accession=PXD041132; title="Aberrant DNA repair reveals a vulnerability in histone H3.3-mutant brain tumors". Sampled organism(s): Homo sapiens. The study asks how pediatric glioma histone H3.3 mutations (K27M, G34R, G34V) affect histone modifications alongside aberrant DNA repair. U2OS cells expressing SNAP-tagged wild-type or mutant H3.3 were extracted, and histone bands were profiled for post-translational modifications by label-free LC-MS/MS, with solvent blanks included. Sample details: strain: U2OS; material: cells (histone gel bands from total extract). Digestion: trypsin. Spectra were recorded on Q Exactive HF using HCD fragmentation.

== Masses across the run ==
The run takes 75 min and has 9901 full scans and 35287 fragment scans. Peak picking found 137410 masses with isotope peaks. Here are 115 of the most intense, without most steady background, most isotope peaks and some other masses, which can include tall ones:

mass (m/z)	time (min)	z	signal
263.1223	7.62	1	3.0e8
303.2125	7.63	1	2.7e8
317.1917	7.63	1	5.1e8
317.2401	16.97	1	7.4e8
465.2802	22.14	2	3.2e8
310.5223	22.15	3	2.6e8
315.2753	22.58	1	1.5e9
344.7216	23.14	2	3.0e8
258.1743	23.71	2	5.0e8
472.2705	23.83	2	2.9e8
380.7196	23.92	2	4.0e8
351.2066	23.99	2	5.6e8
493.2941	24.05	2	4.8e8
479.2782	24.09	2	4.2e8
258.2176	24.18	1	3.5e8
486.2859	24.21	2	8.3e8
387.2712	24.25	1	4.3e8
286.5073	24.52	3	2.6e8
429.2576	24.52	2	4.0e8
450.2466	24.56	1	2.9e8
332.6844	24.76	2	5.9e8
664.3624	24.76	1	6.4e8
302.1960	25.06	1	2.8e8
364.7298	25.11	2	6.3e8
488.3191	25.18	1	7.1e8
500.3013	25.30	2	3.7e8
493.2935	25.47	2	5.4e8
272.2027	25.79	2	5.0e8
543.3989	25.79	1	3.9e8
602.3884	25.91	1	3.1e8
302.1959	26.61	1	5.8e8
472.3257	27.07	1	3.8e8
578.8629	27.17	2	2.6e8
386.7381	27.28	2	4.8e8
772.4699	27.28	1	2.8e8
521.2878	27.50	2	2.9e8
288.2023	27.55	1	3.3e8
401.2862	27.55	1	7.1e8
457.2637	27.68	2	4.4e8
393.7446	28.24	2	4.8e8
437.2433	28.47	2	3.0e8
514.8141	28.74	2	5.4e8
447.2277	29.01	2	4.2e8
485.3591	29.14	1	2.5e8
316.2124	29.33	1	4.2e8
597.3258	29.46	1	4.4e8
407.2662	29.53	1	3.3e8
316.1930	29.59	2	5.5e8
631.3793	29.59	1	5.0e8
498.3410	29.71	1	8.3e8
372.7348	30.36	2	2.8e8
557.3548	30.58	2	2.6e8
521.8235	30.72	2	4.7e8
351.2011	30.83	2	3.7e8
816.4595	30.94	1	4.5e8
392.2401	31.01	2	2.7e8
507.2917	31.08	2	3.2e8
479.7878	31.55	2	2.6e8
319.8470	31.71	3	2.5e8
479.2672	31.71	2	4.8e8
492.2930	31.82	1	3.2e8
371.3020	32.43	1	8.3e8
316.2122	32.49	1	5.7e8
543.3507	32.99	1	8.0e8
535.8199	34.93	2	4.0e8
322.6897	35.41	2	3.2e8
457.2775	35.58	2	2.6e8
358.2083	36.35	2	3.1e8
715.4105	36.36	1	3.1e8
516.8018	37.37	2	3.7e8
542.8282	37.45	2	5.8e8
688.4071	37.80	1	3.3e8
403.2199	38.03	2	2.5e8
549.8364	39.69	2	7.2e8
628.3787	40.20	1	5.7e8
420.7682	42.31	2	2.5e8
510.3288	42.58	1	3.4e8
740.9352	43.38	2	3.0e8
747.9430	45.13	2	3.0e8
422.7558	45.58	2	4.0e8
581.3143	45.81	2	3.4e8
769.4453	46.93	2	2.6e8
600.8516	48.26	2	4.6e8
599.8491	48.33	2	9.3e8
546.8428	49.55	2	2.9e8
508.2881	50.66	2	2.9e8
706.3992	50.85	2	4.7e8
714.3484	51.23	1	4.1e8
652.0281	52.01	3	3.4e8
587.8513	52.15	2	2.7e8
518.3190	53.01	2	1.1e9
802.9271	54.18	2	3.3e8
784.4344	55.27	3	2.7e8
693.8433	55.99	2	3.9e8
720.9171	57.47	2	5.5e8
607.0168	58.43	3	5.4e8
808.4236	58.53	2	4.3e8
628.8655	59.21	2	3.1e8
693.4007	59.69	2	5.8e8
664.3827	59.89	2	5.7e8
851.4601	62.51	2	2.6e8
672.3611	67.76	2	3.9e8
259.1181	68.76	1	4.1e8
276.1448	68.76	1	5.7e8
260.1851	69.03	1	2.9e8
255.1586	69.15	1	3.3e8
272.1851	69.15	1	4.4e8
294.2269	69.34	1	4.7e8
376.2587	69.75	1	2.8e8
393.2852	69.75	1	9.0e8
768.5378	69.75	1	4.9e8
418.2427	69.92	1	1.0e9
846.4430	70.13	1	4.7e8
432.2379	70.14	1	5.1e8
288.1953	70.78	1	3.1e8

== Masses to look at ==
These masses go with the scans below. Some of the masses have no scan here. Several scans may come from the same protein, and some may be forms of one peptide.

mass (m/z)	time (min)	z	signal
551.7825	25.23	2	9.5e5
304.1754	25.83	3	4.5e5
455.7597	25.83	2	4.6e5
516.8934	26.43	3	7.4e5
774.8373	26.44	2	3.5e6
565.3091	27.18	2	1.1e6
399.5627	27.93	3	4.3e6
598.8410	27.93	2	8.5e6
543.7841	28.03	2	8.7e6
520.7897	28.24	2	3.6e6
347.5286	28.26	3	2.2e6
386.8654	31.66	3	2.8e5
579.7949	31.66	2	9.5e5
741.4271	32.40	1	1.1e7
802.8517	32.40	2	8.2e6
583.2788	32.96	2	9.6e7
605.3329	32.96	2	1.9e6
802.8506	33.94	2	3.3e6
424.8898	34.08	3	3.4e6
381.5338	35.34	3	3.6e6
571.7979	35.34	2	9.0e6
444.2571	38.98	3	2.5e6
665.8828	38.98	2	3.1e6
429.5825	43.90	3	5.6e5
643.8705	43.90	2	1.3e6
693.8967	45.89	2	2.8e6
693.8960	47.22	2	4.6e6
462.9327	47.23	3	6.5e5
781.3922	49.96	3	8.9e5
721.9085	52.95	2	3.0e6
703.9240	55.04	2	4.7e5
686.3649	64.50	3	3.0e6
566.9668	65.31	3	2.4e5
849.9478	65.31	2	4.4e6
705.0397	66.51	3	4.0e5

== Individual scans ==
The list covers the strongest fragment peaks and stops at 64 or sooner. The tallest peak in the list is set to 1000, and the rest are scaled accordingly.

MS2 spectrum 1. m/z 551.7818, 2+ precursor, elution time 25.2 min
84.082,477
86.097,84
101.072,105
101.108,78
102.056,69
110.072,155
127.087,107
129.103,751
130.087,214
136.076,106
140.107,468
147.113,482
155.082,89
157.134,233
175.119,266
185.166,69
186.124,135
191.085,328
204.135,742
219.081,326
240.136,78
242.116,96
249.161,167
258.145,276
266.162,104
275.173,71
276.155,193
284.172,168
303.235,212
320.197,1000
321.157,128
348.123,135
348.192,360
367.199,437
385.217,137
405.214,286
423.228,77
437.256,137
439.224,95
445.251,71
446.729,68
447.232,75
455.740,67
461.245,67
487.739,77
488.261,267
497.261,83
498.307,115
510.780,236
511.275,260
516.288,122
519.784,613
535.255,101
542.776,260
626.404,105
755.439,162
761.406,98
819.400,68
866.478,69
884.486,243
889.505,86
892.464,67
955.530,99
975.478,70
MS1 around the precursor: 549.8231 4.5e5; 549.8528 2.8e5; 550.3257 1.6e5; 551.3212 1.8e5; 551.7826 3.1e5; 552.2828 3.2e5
Ranking:
- M[Oxidation]AEEKLTHK (near certain, 99%)
Peaks accounted for: 84.082: imm K-NH3, 86.097: imm L/I, 101.108: imm K, 102.056: imm E, 110.072: imm H, 129.103: y(1)-H2O, 130.087: y(1)-NH3, 147.113: y(1), 155.082: b(2)-CH4SO, 191.085: a(2), 219.081: b(2), 266.162: y(2)-H2O, 284.172: y(2), 348.123: b(3), 385.217: y(3), 498.307: y(4), 519.784: p-CH4SO 2+, 542.776: p-H2O 2+, 626.404: y(5), 755.439: y(6), 819.400: b(7), 866.478: y(7)-H2O, 884.486: y(7), 955.530: y(8)

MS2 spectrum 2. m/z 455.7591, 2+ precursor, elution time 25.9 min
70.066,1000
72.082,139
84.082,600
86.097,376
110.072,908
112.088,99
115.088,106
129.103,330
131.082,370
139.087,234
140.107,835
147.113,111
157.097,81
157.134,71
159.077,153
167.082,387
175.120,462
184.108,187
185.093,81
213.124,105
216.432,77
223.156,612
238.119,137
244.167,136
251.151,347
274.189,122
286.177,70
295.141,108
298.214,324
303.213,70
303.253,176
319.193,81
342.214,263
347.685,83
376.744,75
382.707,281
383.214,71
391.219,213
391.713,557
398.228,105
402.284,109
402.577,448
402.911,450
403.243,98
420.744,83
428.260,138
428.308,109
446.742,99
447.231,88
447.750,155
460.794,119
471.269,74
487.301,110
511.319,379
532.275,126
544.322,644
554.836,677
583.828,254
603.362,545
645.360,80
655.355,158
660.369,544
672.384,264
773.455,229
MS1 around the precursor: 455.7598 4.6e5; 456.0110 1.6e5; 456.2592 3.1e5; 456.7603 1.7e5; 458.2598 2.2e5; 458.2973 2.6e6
Ranking:
- HIEEVRK (very likely, 95%)
Peaks accounted for: 72.082: imm V, 84.082: imm K-NH3, 86.097: imm L/I, 110.072: imm H, 112.088: imm R-NH3, 129.103: y(1)-H2O, 147.113: y(1), 223.156: a(2), 251.151: b(2), 303.213: y(2), 382.707: b(6) 2+, 402.284: y(3), 660.369: y(5), 773.455: y(6)

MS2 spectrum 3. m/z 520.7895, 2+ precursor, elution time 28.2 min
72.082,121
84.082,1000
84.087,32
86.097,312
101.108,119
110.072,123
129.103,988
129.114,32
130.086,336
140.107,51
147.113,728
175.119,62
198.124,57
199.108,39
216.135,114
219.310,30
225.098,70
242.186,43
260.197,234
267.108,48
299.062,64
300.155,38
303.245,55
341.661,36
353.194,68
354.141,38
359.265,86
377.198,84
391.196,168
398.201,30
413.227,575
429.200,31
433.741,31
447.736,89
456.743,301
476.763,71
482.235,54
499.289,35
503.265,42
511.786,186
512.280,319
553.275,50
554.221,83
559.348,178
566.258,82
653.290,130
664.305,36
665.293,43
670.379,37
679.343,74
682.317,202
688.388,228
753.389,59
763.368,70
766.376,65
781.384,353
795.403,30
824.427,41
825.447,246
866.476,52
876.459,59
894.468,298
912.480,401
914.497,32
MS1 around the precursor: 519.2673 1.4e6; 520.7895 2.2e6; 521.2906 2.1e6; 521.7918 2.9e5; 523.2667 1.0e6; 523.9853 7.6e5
Ranking:
- KSHEAEVLK (near certain, 99%)
Peaks accounted for: 72.082: imm V, 84.082: imm K-NH3, 86.097: imm L/I, 101.108: a(1), 110.072: imm H, 129.103: y(1)-H2O, 130.086: y(1)-NH3, 147.113: y(1), 198.124: b(2)-H2O, 199.108: b(2)-NH3, 216.135: b(2), 225.098: internal SH, 242.186: y(2)-H2O, 260.197: y(2), 267.108: internal HE, 300.155: internal AEV, 341.661: b(6) 2+, 353.194: b(3), 354.141: internal SHE, 359.265: y(3), 391.196: b(7) 2+, 413.227: y(7) 2+, 429.200: internal EAEV, 447.736: b(8) 2+, 456.743: y(8) 2+, 482.235: b(4), 511.786: p-H2O 2+, 512.280: p-NH3 2+, 553.275: b(5), 559.348: y(5), 664.305: b(6)-H2O, 665.293: b(6)-NH3, 670.379: y(6)-H2O, 682.317: b(6), 688.388: y(6), 753.389: a(7), 763.368: b(7)-H2O, 781.384: b(7), 825.447: y(7), 866.476: a(8), 876.459: b(8)-H2O, 894.468: b(8), 912.480: y(8)

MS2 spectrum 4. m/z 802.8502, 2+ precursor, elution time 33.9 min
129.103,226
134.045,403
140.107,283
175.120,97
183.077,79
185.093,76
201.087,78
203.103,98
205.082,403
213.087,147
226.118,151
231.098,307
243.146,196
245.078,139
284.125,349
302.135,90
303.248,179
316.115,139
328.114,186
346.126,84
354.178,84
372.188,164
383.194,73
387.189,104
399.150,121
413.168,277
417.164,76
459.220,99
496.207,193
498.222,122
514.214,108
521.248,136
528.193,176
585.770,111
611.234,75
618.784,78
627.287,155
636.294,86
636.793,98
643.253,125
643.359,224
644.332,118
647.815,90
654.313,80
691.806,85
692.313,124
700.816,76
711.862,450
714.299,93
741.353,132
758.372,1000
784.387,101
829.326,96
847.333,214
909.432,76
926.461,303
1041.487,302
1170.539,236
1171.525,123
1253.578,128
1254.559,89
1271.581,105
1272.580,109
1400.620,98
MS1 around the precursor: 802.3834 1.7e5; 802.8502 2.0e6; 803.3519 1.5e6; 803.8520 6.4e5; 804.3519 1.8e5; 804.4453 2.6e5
Ranking:
- NKESK[Propionyl]DPADETEAD (very likely, 90%)
Peaks accounted for: 134.045: y(1), 183.077: internal EA-H2O, 185.093: internal DP-CO, 201.087: internal EA, 203.103: internal ET-CO, 205.082: y(2), 213.087: internal DP, 226.118: b(2)-NH3, 231.098: internal ET, 243.146: b(2), 245.078: internal DE, 284.125: internal DPA, 302.135: internal TEA, 316.115: y(3)-H2O, 328.114: internal DET-H2O, 346.126: internal DET, 354.178: b(3)-H2O, 372.188: b(3), 387.189: internal SK[Propionyl]D, 399.150: internal DPAD, 413.168: internal PADE, 417.164: y(4)-H2O, 459.220: b(4), 514.214: internal PADET, 521.248: b(9) 2+, 585.770: b(10) 2+, 627.287: b(11)-H2O 2+, 636.294: b(11) 2+, 636.793: b(11) 2+ M+1, 691.806: b(12)-H2O 2+, 692.313: b(12)-H2O 2+ M+1, 700.816: b(12) 2+, 758.372: b(6), 829.326: y(8)-H2O, 847.333: y(8), 909.432: b(8)-NH3, 926.461: b(8), 1041.487: b(9), 1170.539: b(10), 1253.578: b(11)-H2O, 1254.559: b(11)-NH3, 1271.581: b(11), 1272.580: b(11) M+1, 1400.620: b(12)

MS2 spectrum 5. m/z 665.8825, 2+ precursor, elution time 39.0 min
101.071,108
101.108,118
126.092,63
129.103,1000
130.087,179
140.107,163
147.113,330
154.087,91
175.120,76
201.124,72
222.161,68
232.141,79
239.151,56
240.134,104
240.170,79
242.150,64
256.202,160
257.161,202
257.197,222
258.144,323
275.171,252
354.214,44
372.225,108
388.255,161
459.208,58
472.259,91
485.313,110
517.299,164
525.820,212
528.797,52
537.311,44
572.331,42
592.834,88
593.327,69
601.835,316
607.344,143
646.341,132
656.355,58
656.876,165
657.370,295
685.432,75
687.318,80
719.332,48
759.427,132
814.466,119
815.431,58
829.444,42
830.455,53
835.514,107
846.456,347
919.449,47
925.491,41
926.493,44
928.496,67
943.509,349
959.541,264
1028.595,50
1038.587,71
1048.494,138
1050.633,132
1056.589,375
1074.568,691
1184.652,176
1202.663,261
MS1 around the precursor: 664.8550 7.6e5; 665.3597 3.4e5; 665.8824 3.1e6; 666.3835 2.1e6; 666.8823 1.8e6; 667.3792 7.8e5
Ranking:
- KKDLSLEEIQK (near certain, 99%)
Peaks accounted for: 101.071: imm Q, 101.108: a(1), 129.103: y(1)-H2O, 130.087: y(1)-NH3, 147.113: y(1), 201.124: internal LS, 240.170: b(2)-NH3, 242.150: internal IQ, 257.161: y(2)-H2O, 257.197: b(2), 258.144: y(2)-NH3, 275.171: y(2), 354.214: b(3)-H2O, 372.225: b(3), 388.255: y(3), 459.208: internal SLEE, 472.259: b(8) 2+, 485.313: b(4), 517.299: y(4), 528.797: b(9) 2+, 592.834: b(10) 2+, 593.327: y(10)-NH3 2+, 601.835: y(10) 2+, 646.341: y(5), 656.876: p-H2O 2+, 657.370: p-NH3 2+, 759.427: y(6), 814.466: b(7), 846.456: y(7), 925.491: b(8)-H2O, 926.493: b(8)-H2O M+1, 943.509: b(8), 959.541: y(8), 1028.595: a(9), 1038.587: b(9)-H2O, 1056.589: b(9), 1074.568: y(9), 1184.652: b(10), 1202.663: y(10)

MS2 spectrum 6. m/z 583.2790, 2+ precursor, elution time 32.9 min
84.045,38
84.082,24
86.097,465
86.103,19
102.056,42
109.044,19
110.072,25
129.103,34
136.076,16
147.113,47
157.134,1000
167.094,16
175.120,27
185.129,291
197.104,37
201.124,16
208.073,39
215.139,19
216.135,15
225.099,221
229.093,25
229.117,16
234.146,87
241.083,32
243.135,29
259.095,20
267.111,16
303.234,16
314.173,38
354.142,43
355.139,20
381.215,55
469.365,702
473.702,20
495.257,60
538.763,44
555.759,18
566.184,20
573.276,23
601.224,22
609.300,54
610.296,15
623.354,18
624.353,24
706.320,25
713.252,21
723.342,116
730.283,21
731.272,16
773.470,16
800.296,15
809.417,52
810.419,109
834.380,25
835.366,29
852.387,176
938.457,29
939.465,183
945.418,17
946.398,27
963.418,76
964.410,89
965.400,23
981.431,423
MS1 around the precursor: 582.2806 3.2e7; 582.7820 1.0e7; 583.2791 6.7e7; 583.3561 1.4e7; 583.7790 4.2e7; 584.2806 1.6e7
Ranking:
- AIEENNNFSK (likely, 70%)
- ALEENNNFSK (long shot, 30%)
These differ only by I and L, which have the same mass.
Peaks accounted for, assuming the first: 84.045: imm E-H2O, 84.082: imm K-NH3, 86.097: imm L/I, 102.056: imm E, 129.103: y(1)-H2O, 147.113: y(1), 157.134: a(2), 185.129: b(2), 215.139: internal IE-CO, 216.135: y(2)-H2O, 229.093: internal NN, 234.146: y(2), 241.083: internal EE-H2O, 243.135: internal IE, 259.095: internal EE, 314.173: b(3), 381.215: y(3), 495.257: y(4), 609.300: y(5), 706.320: y(6)-NH3, 723.342: y(6), 834.380: y(7)-H2O, 835.366: y(7)-NH3, 852.387: y(7), 963.418: y(8)-H2O, 964.410: y(8)-NH3, 981.431: y(8)
Apparently also in the isolation window: SHEGETAYIR, charge 2, m/z 581.78; its peaks: 175.120: y(1), 225.099: b(2), 354.142: b(3), 623.354: y(5), 809.417: y(7), 938.457: y(8)

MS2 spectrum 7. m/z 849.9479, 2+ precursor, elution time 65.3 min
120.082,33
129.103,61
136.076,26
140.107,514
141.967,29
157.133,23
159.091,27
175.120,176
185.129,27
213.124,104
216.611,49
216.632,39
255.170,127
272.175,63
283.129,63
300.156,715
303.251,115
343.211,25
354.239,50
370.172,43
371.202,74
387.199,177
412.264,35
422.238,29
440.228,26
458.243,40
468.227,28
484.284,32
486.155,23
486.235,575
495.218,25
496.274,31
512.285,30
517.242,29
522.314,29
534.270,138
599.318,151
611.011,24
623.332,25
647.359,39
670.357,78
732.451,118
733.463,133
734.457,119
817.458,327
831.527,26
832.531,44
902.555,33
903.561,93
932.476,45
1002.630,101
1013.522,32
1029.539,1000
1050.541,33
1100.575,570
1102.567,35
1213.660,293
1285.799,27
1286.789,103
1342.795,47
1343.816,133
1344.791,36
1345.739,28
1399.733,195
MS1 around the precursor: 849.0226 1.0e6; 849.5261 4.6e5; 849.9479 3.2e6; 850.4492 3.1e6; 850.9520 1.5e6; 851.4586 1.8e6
Ranking:
- DK[Propionyl]WLAPDGLIFPDR (very likely, 90%)
Peaks accounted for: 120.082: imm F, 157.133: internal LA-CO, 159.091: imm W, 175.120: y(1), 185.129: internal LA, 283.129: b(2)-NH3, 300.156: b(2), 370.172: y(3)-NH3, 387.199: y(3), 458.243: a(3), 468.227: b(3)-H2O, 486.235: b(3), 496.274: internal PDGLI, 517.242: y(4)-NH3, 534.270: y(4), 599.318: b(4), 647.359: y(5), 670.357: b(5), 817.458: y(7), 1029.539: y(9), 1100.575: y(10), 1213.660: y(11), 1399.733: y(12)

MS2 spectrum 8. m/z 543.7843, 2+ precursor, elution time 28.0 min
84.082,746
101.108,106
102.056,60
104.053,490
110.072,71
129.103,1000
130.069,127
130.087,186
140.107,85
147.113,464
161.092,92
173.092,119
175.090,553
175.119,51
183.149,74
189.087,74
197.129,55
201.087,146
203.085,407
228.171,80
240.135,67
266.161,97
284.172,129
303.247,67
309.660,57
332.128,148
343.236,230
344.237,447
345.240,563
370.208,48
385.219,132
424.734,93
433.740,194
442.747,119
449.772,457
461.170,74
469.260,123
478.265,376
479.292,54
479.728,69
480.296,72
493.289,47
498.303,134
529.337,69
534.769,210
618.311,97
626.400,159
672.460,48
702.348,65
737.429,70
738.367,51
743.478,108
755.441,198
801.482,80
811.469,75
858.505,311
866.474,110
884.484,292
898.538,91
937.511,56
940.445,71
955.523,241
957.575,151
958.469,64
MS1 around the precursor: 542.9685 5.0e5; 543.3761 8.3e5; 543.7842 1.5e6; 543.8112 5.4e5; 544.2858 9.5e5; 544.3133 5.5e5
Against scan 1, this peptide measures about 15.99 Da lighter. Shared peaks include that scan's y(1), y(2), y(3), y(4), y(5), y(6), y(7) and y(8). Moved by the same mass: that scan's b(2) to 203.085, b(3) to 332.128.
Ranking:
- MAEEKLTHK (near certain, 99%)
Peaks accounted for: 84.082: imm K-NH3, 101.108: imm K, 102.056: imm E, 104.053: imm M, 110.072: imm H, 129.103: y(1)-H2O, 130.087: y(1)-NH3, 147.113: y(1), 173.092: internal AE-CO, 175.090: a(2), 201.087: internal AE, 203.085: b(2), 266.161: y(2)-H2O, 284.172: y(2), 332.128: b(3), 343.236: internal KLT, 385.219: y(3), 433.740: y(7)-H2O 2+, 442.747: y(7) 2+, 461.170: b(4), 469.260: y(8)-H2O 2+, 478.265: y(8) 2+, 480.296: y(4)-H2O, 498.303: y(4), 626.400: y(5), 702.348: b(6), 737.429: y(6)-H2O, 755.441: y(6), 866.474: y(7)-H2O, 884.484: y(7), 937.511: y(8)-H2O, 955.523: y(8)

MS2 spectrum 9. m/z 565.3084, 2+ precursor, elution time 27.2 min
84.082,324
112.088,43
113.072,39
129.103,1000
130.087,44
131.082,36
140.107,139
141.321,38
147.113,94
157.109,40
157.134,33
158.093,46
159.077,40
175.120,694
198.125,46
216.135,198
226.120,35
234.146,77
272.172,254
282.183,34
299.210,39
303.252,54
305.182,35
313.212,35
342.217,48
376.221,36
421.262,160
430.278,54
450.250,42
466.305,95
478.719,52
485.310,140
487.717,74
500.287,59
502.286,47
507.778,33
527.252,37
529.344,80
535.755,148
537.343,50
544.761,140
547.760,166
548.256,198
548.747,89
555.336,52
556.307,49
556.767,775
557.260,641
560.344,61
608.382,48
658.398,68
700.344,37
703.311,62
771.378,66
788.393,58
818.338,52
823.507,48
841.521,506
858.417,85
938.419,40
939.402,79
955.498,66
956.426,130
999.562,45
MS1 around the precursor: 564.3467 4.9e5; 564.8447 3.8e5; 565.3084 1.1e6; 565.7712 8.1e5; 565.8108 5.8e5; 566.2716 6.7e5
Ranking:
- SNNREVAK[Propionyl]R (toss-up, 40%)
- other (toss-up, 60%)
Peaks accounted for: 112.088: imm R-NH3, 157.109: y(1)-H2O, 158.093: y(1)-NH3, 175.120: y(1), 342.217: y(2)-NH3, 430.278: y(3), 529.344: y(4), 556.307: p-H2O 2+, 658.398: y(5), 700.344: b(6), 771.378: b(7), 955.498: b(8)

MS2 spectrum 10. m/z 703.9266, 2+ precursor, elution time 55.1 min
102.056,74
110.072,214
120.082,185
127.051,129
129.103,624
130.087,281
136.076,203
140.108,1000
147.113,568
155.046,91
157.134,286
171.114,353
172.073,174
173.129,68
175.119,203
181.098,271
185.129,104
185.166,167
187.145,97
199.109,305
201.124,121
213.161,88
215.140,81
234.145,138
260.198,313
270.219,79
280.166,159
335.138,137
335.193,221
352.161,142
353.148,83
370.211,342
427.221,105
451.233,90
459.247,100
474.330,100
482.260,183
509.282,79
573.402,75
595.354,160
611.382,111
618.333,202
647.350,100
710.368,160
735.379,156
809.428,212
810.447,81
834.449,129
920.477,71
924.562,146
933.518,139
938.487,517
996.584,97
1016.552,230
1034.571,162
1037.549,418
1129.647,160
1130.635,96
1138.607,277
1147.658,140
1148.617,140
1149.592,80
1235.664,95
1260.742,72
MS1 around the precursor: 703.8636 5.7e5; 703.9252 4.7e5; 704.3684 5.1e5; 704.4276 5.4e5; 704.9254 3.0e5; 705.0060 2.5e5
Ranking:
- ANK[Propionyl]LDHVVTIIK (very likely, 90%)
Peaks accounted for: 110.072: imm H, 129.103: y(1)-H2O, 130.087: y(1)-NH3, 147.113: y(1), 260.198: y(2), 352.161: internal DHV, 370.211: b(3), 451.233: internal DHVV, 474.330: y(4), 509.282: b(9)-NH3 2+, 573.402: y(5), 611.382: y(10) 2+, 735.379: b(6), 834.449: b(7), 924.562: y(8), 933.518: b(8), 1016.552: b(9)-H2O, 1034.571: b(9), 1129.647: b(10)-H2O, 1130.635: b(10)-NH3, 1147.658: b(10), 1260.742: b(11)

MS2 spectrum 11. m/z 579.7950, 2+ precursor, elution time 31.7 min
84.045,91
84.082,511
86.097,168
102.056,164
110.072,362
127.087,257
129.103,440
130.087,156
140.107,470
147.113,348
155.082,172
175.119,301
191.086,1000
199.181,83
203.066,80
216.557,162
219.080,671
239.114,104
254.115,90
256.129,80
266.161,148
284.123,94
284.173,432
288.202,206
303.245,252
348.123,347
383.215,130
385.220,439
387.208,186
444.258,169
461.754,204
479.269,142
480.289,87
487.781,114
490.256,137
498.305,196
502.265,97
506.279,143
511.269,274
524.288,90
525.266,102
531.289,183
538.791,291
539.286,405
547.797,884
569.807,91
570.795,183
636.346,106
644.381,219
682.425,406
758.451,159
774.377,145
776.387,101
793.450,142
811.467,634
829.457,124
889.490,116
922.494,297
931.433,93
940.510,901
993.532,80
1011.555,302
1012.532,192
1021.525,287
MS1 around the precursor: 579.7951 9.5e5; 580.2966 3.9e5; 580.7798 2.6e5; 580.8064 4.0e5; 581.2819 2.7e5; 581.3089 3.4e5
Relative to scan 1, the neutral mass is about 56.03 Da heavier. Recurring here: that scan's b(2), b(3), y(1), y(2), y(3) and y(4). Shifted by that mass: scan 1's y(5) to 682.425, y(6) to 811.467, y(7) to 940.510, y(8) to 1011.555.
Ranking:
- M[Oxidation]AEEK[Propionyl]LTHK (very likely, 90%)
Peaks accounted for: 84.045: imm E-H2O, 84.082: imm K-NH3, 86.097: imm L/I, 102.056: imm E, 110.072: imm H, 129.103: y(1)-H2O, 130.087: y(1)-NH3, 147.113: y(1), 155.082: b(2)-CH4SO, 191.086: a(2), 219.080: b(2), 239.114: internal TH, 266.161: y(2)-H2O, 284.123: b(3)-CH4SO, 284.173: y(2), 348.123: b(3), 385.220: y(3), 461.754: y(7)-H2O 2+, 480.289: y(4)-H2O, 498.305: y(4), 506.279: y(8) 2+, 547.797: p-CH4SO 2+, 570.795: p-H2O 2+, 682.425: y(5), 774.377: b(6), 811.467: y(6), 922.494: y(7)-H2O, 940.510: y(7), 993.532: y(8)-H2O, 1011.555: y(8)

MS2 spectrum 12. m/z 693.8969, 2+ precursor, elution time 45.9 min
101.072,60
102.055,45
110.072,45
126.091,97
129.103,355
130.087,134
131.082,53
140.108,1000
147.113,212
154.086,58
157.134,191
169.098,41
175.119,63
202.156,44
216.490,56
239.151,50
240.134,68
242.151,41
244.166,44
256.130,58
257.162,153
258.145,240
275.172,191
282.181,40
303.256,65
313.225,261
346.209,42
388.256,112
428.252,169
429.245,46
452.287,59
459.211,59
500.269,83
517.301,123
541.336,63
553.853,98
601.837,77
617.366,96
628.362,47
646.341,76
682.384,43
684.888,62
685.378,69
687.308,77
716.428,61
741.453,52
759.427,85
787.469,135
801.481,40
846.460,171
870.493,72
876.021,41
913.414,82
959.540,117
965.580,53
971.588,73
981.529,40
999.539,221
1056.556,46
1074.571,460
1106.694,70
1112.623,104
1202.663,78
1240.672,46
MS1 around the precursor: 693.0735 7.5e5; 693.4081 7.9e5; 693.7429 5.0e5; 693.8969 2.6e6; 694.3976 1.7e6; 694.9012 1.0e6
Ranking: no confident match

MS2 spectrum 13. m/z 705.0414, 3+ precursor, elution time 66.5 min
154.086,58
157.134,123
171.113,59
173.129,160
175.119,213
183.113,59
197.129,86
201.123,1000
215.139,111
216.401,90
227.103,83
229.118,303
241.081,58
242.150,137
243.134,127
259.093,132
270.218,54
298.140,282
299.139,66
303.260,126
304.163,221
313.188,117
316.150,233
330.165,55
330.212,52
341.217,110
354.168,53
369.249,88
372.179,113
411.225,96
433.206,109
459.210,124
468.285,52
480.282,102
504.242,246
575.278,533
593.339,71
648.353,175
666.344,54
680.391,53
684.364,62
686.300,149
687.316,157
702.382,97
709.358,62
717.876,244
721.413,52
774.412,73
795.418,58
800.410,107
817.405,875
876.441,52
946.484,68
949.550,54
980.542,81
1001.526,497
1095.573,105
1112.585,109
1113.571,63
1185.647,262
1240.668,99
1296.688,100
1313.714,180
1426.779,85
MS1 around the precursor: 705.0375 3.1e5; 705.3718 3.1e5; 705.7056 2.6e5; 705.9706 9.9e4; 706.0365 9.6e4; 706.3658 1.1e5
Ranking:
- DLSLEEIQK[Propionyl]K[Propionyl]LEAAEER (very likely, 90%)
Peaks accounted for: 175.119: y(1), 201.123: a(2), 215.139: internal LE-CO, 229.118: b(2), 241.081: internal EE-H2O, 242.150: internal IQ, 243.134: internal LE, 259.093: internal EE, 298.140: b(3)-H2O, 304.163: y(2), 313.188: internal QK[Propionyl], 316.150: b(3), 330.165: internal SLE, 354.168: internal LEE-H2O, 369.249: internal K[Propionyl]K[Propionyl], 372.179: internal LEE, 411.225: b(4)-H2O, 433.206: y(3), 459.210: internal SLEE, 504.242: y(4), 575.278: y(5), 648.353: y(10)-H2O 2+, 687.316: b(6), 800.410: b(7), 817.405: y(7), 1001.526: y(8), 1112.585: b(9), 1185.647: y(9), 1313.714: y(10), 1426.779: y(11)

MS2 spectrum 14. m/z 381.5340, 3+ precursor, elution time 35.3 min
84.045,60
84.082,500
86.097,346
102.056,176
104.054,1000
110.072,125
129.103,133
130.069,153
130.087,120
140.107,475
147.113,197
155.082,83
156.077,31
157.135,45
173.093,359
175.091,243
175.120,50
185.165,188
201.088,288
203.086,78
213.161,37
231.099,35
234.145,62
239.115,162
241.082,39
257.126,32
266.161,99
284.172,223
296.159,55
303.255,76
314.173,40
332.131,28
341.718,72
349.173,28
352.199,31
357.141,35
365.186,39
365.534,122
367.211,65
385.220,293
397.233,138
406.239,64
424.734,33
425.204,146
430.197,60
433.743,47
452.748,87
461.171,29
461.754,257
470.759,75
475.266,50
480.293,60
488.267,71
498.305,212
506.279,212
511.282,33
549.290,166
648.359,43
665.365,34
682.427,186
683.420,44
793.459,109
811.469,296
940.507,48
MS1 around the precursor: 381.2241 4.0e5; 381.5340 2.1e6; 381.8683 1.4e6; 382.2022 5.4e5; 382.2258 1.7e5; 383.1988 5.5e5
Against scan 11, the neutral mass is about 16.00 Da lighter. Shared peaks include that scan's y(1), y(2), y(3), y(4), y(5), y(6), y(7) and y(8) 2+. Moved by the same mass: scan 11's b(2) to 203.086, b(3) to 332.131.
Ranking:
- MAEEK[Propionyl]LTHK (very likely, 90%)
Peaks accounted for: 84.045: imm E-H2O, 84.082: imm K-NH3, 86.097: imm L/I, 102.056: imm E, 104.054: imm M, 110.072: imm H, 129.103: y(1)-H2O, 130.087: y(1)-NH3, 147.113: y(1), 173.093: internal AE-CO, 175.091: a(2), 201.088: internal AE, 203.086: b(2), 239.115: internal TH, 266.161: y(2)-H2O, 284.172: y(2), 296.159: internal EK[Propionyl]-H2O, 314.173: internal EK[Propionyl], 332.131: b(3), 341.718: y(5) 2+, 352.199: internal LTH, 367.211: y(3)-H2O, 385.220: y(3), 397.233: y(6)-H2O 2+, 406.239: y(6) 2+, 461.171: b(4), 461.754: y(7)-H2O 2+, 470.759: y(7) 2+, 480.293: y(4)-H2O, 498.305: y(4), 506.279: y(8) 2+, 682.427: y(5), 793.459: y(6)-H2O, 811.469: y(6), 940.507: y(7)

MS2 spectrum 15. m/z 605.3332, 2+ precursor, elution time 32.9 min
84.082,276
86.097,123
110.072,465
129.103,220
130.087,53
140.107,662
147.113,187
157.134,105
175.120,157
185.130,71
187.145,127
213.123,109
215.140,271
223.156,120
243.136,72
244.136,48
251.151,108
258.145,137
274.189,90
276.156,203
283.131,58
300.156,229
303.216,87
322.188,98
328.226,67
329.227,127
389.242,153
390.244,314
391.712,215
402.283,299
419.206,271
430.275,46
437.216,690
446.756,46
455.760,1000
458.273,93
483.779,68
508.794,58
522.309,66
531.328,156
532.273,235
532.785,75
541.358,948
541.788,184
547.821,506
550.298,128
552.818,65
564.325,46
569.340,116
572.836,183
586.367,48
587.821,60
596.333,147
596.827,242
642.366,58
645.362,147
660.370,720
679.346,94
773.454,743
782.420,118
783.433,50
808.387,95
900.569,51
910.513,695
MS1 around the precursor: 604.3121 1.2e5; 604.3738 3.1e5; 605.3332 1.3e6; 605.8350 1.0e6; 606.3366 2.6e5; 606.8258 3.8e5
Compared with scan 2, the neutral mass is about 299.15 Da heavier. Recurring here: that scan's y(1), y(2), y(3), y(5) and y(6). Shifted by that mass: scan 2's b(2) to 550.298 (b(4) here).
Ranking:
- DK[Propionyl]HIEEVRK (very likely, 90%)
Peaks accounted for: 84.082: imm K-NH3, 86.097: imm L/I, 110.072: imm H, 129.103: y(1)-H2O, 130.087: y(1)-NH3, 147.113: y(1), 215.140: internal IE-CO, 223.156: internal HI-CO, 243.136: internal IE, 251.151: internal HI, 283.131: b(2)-NH3, 300.156: b(2), 303.216: y(2), 322.188: internal K[Propionyl]H, 402.283: y(3), 419.206: b(3)-H2O, 437.216: b(3), 446.756: y(7)-H2O 2+, 455.760: y(7) 2+, 531.328: y(4), 547.821: y(8) 2+, 550.298: b(4), 596.333: p-H2O 2+, 596.827: p-NH3 2+, 660.370: y(5), 679.346: b(5), 773.454: y(6), 808.387: b(6), 910.513: y(7)

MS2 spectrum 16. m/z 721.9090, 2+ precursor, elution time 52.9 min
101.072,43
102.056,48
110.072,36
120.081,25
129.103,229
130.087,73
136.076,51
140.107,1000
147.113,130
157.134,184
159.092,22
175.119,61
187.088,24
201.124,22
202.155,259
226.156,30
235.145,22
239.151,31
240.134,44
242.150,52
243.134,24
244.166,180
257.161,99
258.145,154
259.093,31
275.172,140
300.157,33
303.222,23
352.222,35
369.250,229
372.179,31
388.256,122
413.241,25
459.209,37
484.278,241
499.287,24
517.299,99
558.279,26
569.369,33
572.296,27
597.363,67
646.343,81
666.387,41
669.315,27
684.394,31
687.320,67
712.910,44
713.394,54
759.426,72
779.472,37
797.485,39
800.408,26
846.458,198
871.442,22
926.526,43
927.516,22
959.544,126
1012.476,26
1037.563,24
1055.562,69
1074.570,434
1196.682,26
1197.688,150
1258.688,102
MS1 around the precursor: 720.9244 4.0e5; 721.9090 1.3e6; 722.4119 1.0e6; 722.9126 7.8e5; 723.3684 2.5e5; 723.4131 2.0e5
Compared with scan 5, this peptide measures about 112.05 Da heavier. Shared peaks include scan 5's y(2), y(3), y(4), y(5), y(6), y(7), y(8) and y(9). Shifted by that mass: scan 5's b(2) to 369.250, b(3) to 484.278, b(4) to 597.363, b(7) to 926.526, b(8) to 1055.562.
Ranking:
- [Propionyl]-KK[Propionyl]DLSLEEIQK (toss-up, 50%)
- K[Propionyl]K[Propionyl]DLSLEEIQK (toss-up, 40%)
Localization is not certain.
Peaks accounted for, assuming the first: 101.072: imm Q, 102.056: imm E, 129.103: y(1)-H2O, 130.087: y(1)-NH3, 147.113: y(1), 157.134: a(1), 201.124: internal LS, 242.150: internal IQ, 243.134: internal LE, 257.161: y(2)-H2O, 258.145: y(2)-NH3, 259.093: internal EE, 275.172: y(2), 300.157: internal K[Propionyl]D, 352.222: b(2)-NH3, 369.250: b(2), 372.179: internal LEE, 388.256: y(3), 413.241: internal K[Propionyl]DL, 459.209: internal SLEE, 484.278: b(3), 499.287: y(4)-H2O, 517.299: y(4), 569.369: a(4), 597.363: b(4), 646.343: y(5), 666.387: b(5)-H2O, 684.394: b(5), 712.910: p-H2O 2+, 713.394: p-NH3 2+, 759.426: y(6), 779.472: b(6)-H2O, 797.485: b(6), 846.458: y(7), 926.526: b(7), 959.544: y(8), 1037.563: b(8)-H2O, 1055.562: b(8), 1074.570: y(9), 1258.688: y(10)

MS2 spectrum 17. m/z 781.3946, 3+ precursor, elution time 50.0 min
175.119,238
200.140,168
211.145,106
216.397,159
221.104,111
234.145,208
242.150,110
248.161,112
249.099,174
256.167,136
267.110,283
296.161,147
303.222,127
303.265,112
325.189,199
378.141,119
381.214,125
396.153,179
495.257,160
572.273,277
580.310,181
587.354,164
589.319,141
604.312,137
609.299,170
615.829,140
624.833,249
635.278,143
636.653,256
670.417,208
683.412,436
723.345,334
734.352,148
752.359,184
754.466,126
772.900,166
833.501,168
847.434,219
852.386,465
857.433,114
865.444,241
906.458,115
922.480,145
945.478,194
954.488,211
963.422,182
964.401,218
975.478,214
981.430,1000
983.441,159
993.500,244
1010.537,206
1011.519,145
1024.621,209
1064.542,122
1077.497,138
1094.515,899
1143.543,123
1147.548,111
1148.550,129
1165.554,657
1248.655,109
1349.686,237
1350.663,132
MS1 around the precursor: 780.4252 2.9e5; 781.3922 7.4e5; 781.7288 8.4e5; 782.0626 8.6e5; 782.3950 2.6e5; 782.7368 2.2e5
Ranking:
- EHEKEVLQK[Propionyl]AIEENNNFSK (very likely, 90%)
Peaks accounted for: 234.145: y(2), 242.150: internal LQ, 249.099: b(2)-H2O, 256.167: internal K[Propionyl]A, 267.110: b(2), 378.141: b(3)-H2O, 381.214: y(3), 396.153: b(3), 495.257: y(4), 580.310: b(9)-H2O 2+, 589.319: b(9) 2+, 609.299: y(5), 615.829: b(10)-H2O 2+, 624.833: b(10) 2+, 635.278: b(5)-H2O, 723.345: y(6), 734.352: b(6)-H2O, 752.359: b(6), 847.434: b(7)-H2O, 852.386: y(7), 865.444: b(7), 963.422: y(8)-H2O, 964.401: y(8)-NH3, 981.430: y(8), 993.500: b(8), 1077.497: y(9)-NH3, 1094.515: y(9), 1147.548: y(10)-H2O, 1148.550: y(10)-H2O M+1, 1165.554: y(10), 1248.655: b(10)

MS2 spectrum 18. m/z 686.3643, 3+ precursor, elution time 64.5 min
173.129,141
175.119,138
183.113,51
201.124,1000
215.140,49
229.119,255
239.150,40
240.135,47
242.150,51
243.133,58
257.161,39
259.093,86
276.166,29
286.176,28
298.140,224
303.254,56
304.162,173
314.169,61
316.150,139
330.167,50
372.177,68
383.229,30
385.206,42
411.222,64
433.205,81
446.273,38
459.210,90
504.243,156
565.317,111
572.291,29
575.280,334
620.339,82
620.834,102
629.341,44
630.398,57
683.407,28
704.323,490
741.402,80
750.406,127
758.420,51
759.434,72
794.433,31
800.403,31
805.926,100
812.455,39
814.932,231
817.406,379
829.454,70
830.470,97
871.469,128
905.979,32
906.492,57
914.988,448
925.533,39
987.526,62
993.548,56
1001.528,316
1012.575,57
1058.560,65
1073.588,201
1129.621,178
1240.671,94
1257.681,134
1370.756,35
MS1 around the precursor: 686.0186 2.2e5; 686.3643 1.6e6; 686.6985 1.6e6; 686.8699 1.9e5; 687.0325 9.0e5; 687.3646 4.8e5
Relative to scan 13, the neutral mass is about 56.03 Da lighter. The peaks in common include scan 13's b(7), y(1), y(2), y(3), y(4), y(5), y(7) and y(8). Moved by the same mass: that scan's y(9) to 1129.621, y(10) to 1257.681, y(11) to 1370.756.
Ranking:
- DLSLEEIQKK[Propionyl]LEAAEER (very likely, 90%)
Peaks accounted for: 175.119: y(1), 201.124: a(2), 215.140: internal LE-CO, 229.119: b(2), 242.150: internal IQ, 243.133: internal LE, 257.161: internal QK, 259.093: internal EE, 298.140: b(3)-H2O, 304.162: y(2), 314.169: internal LEA, 316.150: b(3), 330.167: internal SLE, 372.177: internal LEE, 385.206: internal LEAA, 411.222: b(4)-H2O, 433.205: y(3), 459.210: internal SLEE, 504.243: y(4), 565.317: y(9) 2+, 575.280: y(5), 620.339: y(10)-H2O 2+, 629.341: y(10) 2+, 704.323: y(6), 741.402: y(12)-H2O 2+, 750.406: y(12) 2+, 800.403: b(7), 805.926: y(13)-H2O 2+, 814.932: y(13) 2+, 817.406: y(7), 871.469: y(14) 2+, 905.979: y(15)-H2O 2+, 914.988: y(15) 2+, 1001.528: y(8), 1129.621: y(9), 1240.671: b(10), 1257.681: y(10), 1370.756: y(11)

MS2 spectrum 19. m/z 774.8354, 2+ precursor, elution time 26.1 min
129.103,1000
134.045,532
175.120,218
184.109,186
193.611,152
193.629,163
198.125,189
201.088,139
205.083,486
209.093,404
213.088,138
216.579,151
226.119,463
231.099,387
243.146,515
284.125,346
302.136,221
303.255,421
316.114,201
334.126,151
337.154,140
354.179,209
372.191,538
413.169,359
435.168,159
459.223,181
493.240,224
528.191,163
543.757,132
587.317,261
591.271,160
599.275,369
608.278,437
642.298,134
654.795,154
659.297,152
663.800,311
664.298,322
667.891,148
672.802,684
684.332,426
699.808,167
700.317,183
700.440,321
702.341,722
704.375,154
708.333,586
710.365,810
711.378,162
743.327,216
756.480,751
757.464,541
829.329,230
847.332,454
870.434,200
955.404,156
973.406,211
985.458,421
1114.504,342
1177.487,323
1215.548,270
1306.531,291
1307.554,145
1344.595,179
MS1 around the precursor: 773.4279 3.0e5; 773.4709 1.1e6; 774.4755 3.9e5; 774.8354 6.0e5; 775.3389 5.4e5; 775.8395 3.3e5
Against scan 4, this peptide measures about 56.03 Da lighter. Shared peaks include that scan's b(2), b(3), b(4), y(1), y(2) and y(8). Moved by the same mass, divided by the ion's charge: scan 4's b(6) to 702.341, b(8) to 870.434, b(9) to 985.458, b(9) 2+ to 493.240, b(10) to 1114.504.
Ranking:
- NKESKDPADETEAD (near certain, 99%)
Peaks accounted for: 134.045: y(1), 201.088: internal EA, 205.083: y(2), 213.088: internal DP, 226.119: b(2)-NH3, 231.099: internal ET, 243.146: b(2), 284.125: internal DPA, 302.136: internal TEA, 316.114: y(3)-H2O, 334.126: y(3), 354.179: b(3)-H2O, 372.191: b(3), 413.169: internal PADE, 435.168: y(4), 459.223: b(4), 493.240: b(9) 2+, 587.317: b(5), 599.275: b(11)-H2O 2+, 608.278: b(11) 2+, 663.800: b(12)-H2O 2+, 664.298: b(12)-H2O 2+ M+1, 672.802: b(12) 2+, 684.332: b(6)-H2O, 699.808: b(13)-NH3 2+, 702.341: b(6), 829.329: y(8)-H2O, 847.332: y(8), 870.434: b(8), 985.458: b(9), 1114.504: b(10), 1177.487: y(11), 1215.548: b(11), 1306.531: y(12), 1344.595: b(12)

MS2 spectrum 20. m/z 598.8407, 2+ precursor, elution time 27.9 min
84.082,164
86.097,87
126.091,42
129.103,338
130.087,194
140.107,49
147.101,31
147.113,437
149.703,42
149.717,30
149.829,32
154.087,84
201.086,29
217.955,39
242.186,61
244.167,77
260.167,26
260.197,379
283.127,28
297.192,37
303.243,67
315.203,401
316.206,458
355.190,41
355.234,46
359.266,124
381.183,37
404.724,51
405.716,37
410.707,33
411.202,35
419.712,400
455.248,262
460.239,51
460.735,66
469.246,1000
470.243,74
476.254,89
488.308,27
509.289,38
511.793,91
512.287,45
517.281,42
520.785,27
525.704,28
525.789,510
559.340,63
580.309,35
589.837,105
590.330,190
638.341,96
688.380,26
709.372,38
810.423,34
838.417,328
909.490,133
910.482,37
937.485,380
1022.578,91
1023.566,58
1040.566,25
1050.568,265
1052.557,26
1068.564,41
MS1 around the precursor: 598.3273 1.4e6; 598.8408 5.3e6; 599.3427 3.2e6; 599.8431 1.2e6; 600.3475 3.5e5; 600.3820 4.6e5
Against scan 3, this peptide measures about 156.10 Da heavier. Recurring here: that scan's y(1), y(2), y(3), y(5) and y(6). Shifted by that mass, divided by the ion's charge: scan 3's b(3) to 509.289 (b(4) here), b(4) to 638.341 (b(5) here), b(5) to 709.372 (b(6) here), b(6) to 838.417 (b(7) here), b(6) 2+ to 419.712 (b(7) 2+ here).
Ranking:
- RKSHEAEVLK (near certain, 99%)
Peaks accounted for: 84.082: imm K-NH3, 86.097: imm L/I, 129.103: y(1)-H2O, 130.087: y(1)-NH3, 147.113: y(1), 201.086: internal EA, 242.186: y(2)-H2O, 260.197: y(2), 355.190: b(6) 2+, 359.266: y(3), 410.707: b(7)-H2O 2+, 411.202: b(7)-NH3 2+, 419.712: b(7) 2+, 460.239: b(8)-H2O 2+, 460.735: b(8)-NH3 2+, 469.246: b(8) 2+, 488.308: y(4), 509.289: b(4), 517.281: b(9)-NH3 2+, 520.785: y(9) 2+, 525.789: b(9) 2+, 559.340: y(5), 589.837: p-H2O 2+, 590.330: p-NH3 2+, 638.341: b(5), 688.380: y(6), 709.372: b(6), 810.423: a(7), 838.417: b(7), 909.490: a(8), 937.485: b(8), 1022.578: a(9), 1040.566: y(9), 1050.568: b(9)

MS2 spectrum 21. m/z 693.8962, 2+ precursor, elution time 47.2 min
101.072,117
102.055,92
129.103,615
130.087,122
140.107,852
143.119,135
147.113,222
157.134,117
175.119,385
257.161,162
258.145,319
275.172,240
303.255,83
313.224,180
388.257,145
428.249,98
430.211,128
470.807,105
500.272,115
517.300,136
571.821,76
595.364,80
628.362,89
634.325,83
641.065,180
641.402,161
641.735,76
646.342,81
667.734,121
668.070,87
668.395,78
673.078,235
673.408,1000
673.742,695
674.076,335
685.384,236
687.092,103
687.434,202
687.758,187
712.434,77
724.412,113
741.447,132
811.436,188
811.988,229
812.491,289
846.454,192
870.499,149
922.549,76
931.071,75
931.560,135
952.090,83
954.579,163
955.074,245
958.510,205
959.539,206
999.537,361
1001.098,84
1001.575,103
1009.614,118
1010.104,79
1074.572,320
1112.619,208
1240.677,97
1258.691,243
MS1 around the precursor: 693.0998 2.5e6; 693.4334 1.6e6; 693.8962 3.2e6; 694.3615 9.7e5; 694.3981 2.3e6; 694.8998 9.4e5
Compared with scan 5, this peptide measures about 56.03 Da heavier. Recurring here: that scan's y(1), y(2), y(3), y(4), y(5), y(7), y(8) and y(9). Shifted by that mass, divided by the ion's charge: that scan's b(2) to 313.224, b(3) to 428.249, b(7) to 870.499, b(8) to 999.537, b(8) 2+ to 500.272.
Ranking:
- KK[Propionyl]DLSLEEIQK (very likely, 90%)
Peaks accounted for: 101.072: imm Q, 102.055: imm E, 129.103: y(1)-H2O, 130.087: y(1)-NH3, 147.113: y(1), 257.161: y(2)-H2O, 258.145: y(2)-NH3, 275.172: y(2), 313.224: b(2), 388.257: y(3), 428.249: b(3), 500.272: b(8) 2+, 517.300: y(4), 628.362: b(5), 646.342: y(5), 685.384: p-NH3 2+, 741.447: b(6), 846.454: y(7), 870.499: b(7), 959.539: y(8), 999.537: b(8), 1074.572: y(9), 1112.619: b(9), 1240.677: b(10), 1258.691: y(10)

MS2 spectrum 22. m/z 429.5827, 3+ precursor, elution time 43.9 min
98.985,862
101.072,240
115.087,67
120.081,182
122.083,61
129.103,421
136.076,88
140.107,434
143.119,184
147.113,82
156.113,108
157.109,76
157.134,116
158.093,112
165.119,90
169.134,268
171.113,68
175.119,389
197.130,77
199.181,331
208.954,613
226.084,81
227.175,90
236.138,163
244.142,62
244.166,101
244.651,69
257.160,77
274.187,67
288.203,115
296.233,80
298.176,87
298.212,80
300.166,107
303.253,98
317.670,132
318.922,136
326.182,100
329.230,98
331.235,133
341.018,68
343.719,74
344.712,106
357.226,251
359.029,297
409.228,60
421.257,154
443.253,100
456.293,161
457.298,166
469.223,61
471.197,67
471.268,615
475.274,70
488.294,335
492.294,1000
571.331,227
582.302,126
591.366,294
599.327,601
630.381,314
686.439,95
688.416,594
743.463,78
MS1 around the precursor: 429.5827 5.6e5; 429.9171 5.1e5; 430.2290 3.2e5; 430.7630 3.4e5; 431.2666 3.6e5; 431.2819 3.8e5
Ranking:
- RSINQPVAFVR (near certain, 99%)
Peaks accounted for: 101.072: imm Q, 120.081: imm F, 143.119: internal VA-CO, 157.109: y(1)-H2O, 158.093: y(1)-NH3, 169.134: internal PV-CO, 171.113: internal VA, 175.119: y(1), 197.130: internal PV, 236.138: b(4) 2+, 244.142: b(2), 257.160: y(2)-NH3, 274.187: y(2), 300.166: b(5) 2+, 329.230: a(3), 344.712: y(6) 2+, 357.226: b(3), 421.257: y(3), 471.268: b(4), 492.294: y(4), 571.331: a(5), 582.302: b(5)-NH3, 591.366: y(5), 599.327: b(5), 688.416: y(6)

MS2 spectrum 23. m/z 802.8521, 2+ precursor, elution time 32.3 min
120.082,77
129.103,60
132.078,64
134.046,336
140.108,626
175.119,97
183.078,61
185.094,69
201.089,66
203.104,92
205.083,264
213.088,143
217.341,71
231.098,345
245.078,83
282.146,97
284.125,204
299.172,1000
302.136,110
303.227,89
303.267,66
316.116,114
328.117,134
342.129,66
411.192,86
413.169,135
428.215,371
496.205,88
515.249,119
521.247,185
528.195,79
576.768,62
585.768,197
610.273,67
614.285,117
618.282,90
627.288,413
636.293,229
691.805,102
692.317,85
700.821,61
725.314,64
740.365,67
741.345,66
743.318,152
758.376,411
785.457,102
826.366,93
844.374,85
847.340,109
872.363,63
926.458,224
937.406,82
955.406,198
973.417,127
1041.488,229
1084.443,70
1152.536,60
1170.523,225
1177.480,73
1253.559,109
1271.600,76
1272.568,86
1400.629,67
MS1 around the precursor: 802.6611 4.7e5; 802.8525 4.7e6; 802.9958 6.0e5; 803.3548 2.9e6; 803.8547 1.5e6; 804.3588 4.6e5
The same precursor as scan 4, but 2 min earlier. A modification may sit on another residue here, which would move the fragments between the two sites. Shared peaks include scan 4's b(10) 2+, b(11), b(11) 2+, b(12), b(12) 2+, y(1), y(2) and y(8).
Ranking:
- NK[Propionyl]ESKDPADETEAD (very likely, 85%)
- other (long shot, 15%)
Peaks accounted for: 134.046: y(1), 183.078: internal EA-H2O, 185.094: internal DP-CO, 201.089: internal EA, 203.104: internal ET-CO, 205.083: y(2), 213.088: internal DP, 231.098: internal ET, 245.078: internal DE, 282.146: b(2)-NH3, 284.125: internal DPA, 299.172: b(2), 302.136: internal TEA, 316.116: y(3)-H2O, 411.192: b(3)-NH3, 413.169: internal PADE, 428.215: b(3), 515.249: b(4), 521.247: b(9) 2+, 576.768: b(10)-H2O 2+, 585.768: b(10) 2+, 627.288: b(11)-H2O 2+, 636.293: b(11) 2+, 691.805: b(12)-H2O 2+, 700.821: b(12) 2+, 740.365: b(6)-H2O, 741.345: b(6)-NH3, 758.376: b(6), 847.340: y(8), 926.458: b(8), 1041.488: b(9), 1152.536: b(10)-H2O, 1170.523: b(10), 1177.480: y(11), 1253.559: b(11)-H2O, 1271.600: b(11), 1400.629: b(12)

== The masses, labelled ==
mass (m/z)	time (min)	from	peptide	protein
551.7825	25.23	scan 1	M[Oxidation]AEEKLTHK	STMN1
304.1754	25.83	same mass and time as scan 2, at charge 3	HIEEVRK	STMN1
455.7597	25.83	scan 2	HIEEVRK	STMN1
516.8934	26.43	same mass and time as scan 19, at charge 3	NKESKDPADETEAD	STMN1
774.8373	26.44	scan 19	NKESKDPADETEAD	STMN1
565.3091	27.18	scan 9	SNNREVAK[Propionyl]R (only a guess)	RPA1, if the peptide is right
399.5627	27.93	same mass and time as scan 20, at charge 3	RKSHEAEVLK	STMN1
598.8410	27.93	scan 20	RKSHEAEVLK	STMN1
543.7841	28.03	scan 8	MAEEKLTHK	STMN1
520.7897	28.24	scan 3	KSHEAEVLK	STMN1
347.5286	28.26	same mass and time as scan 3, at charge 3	KSHEAEVLK	STMN1
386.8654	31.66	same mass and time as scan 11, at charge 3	M[Oxidation]AEEK[Propionyl]LTHK	STMN1
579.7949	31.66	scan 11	M[Oxidation]AEEK[Propionyl]LTHK	STMN1
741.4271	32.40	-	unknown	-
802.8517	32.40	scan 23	NK[Propionyl]ESKDPADETEAD	STMN1
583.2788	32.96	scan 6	AIEENNNFSK (I or L uncertain)	STMN1 (or a close relative)
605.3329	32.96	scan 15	DK[Propionyl]HIEEVRK	STMN1
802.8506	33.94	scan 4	NKESK[Propionyl]DPADETEAD	STMN1
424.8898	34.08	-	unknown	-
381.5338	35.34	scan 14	MAEEK[Propionyl]LTHK	STMN1
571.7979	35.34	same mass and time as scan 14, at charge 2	MAEEK[Propionyl]LTHK	STMN1
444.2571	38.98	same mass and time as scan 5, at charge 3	KKDLSLEEIQK	STMN1 (or a close relative)
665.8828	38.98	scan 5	KKDLSLEEIQK	STMN1 (or a close relative)
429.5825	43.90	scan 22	RSINQPVAFVR	SLIRP
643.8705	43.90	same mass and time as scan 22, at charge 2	RSINQPVAFVR	SLIRP
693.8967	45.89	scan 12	unknown	-
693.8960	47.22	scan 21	KK[Propionyl]DLSLEEIQK	STMN1 (or a close relative)
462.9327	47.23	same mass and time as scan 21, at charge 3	KK[Propionyl]DLSLEEIQK	STMN1 (or a close relative)
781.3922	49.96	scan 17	EHEKEVLQK[Propionyl]AIEENNNFSK	STMN1
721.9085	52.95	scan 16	[Propionyl]-KK[Propionyl]DLSLEEIQK (site uncertain)	STMN1 (or a close relative)
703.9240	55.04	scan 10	ANK[Propionyl]LDHVVTIIK	PRMT1
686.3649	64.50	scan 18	DLSLEEIQKK[Propionyl]LEAAEER	STMN1 (or a close relative)
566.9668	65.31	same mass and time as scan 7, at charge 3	DK[Propionyl]WLAPDGLIFPDR	PRMT1
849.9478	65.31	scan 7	DK[Propionyl]WLAPDGLIFPDR	PRMT1
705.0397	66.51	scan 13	DLSLEEIQK[Propionyl]K[Propionyl]LEAAEER	STMN1 (or a close relative)

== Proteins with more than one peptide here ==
- Scans 1, 2, 3, 4, 5, 6, 8, 11, 13, 14, 15, 16, 17, 18, 19, 20, 21 and 23: 10 peptides of Stathmin (STMN1, P16949). These scans cover residues 42-70, 77-104 and 127-149 of its 149 residues. 3 of the peptides could also come from a close relative.
- Scans 7 and 10: 2 peptides of Protein arginine N-methyltransferase 1 (PRMT1, Q99873). These scans cover residues 132-143 and 182-195 of its 371 residues.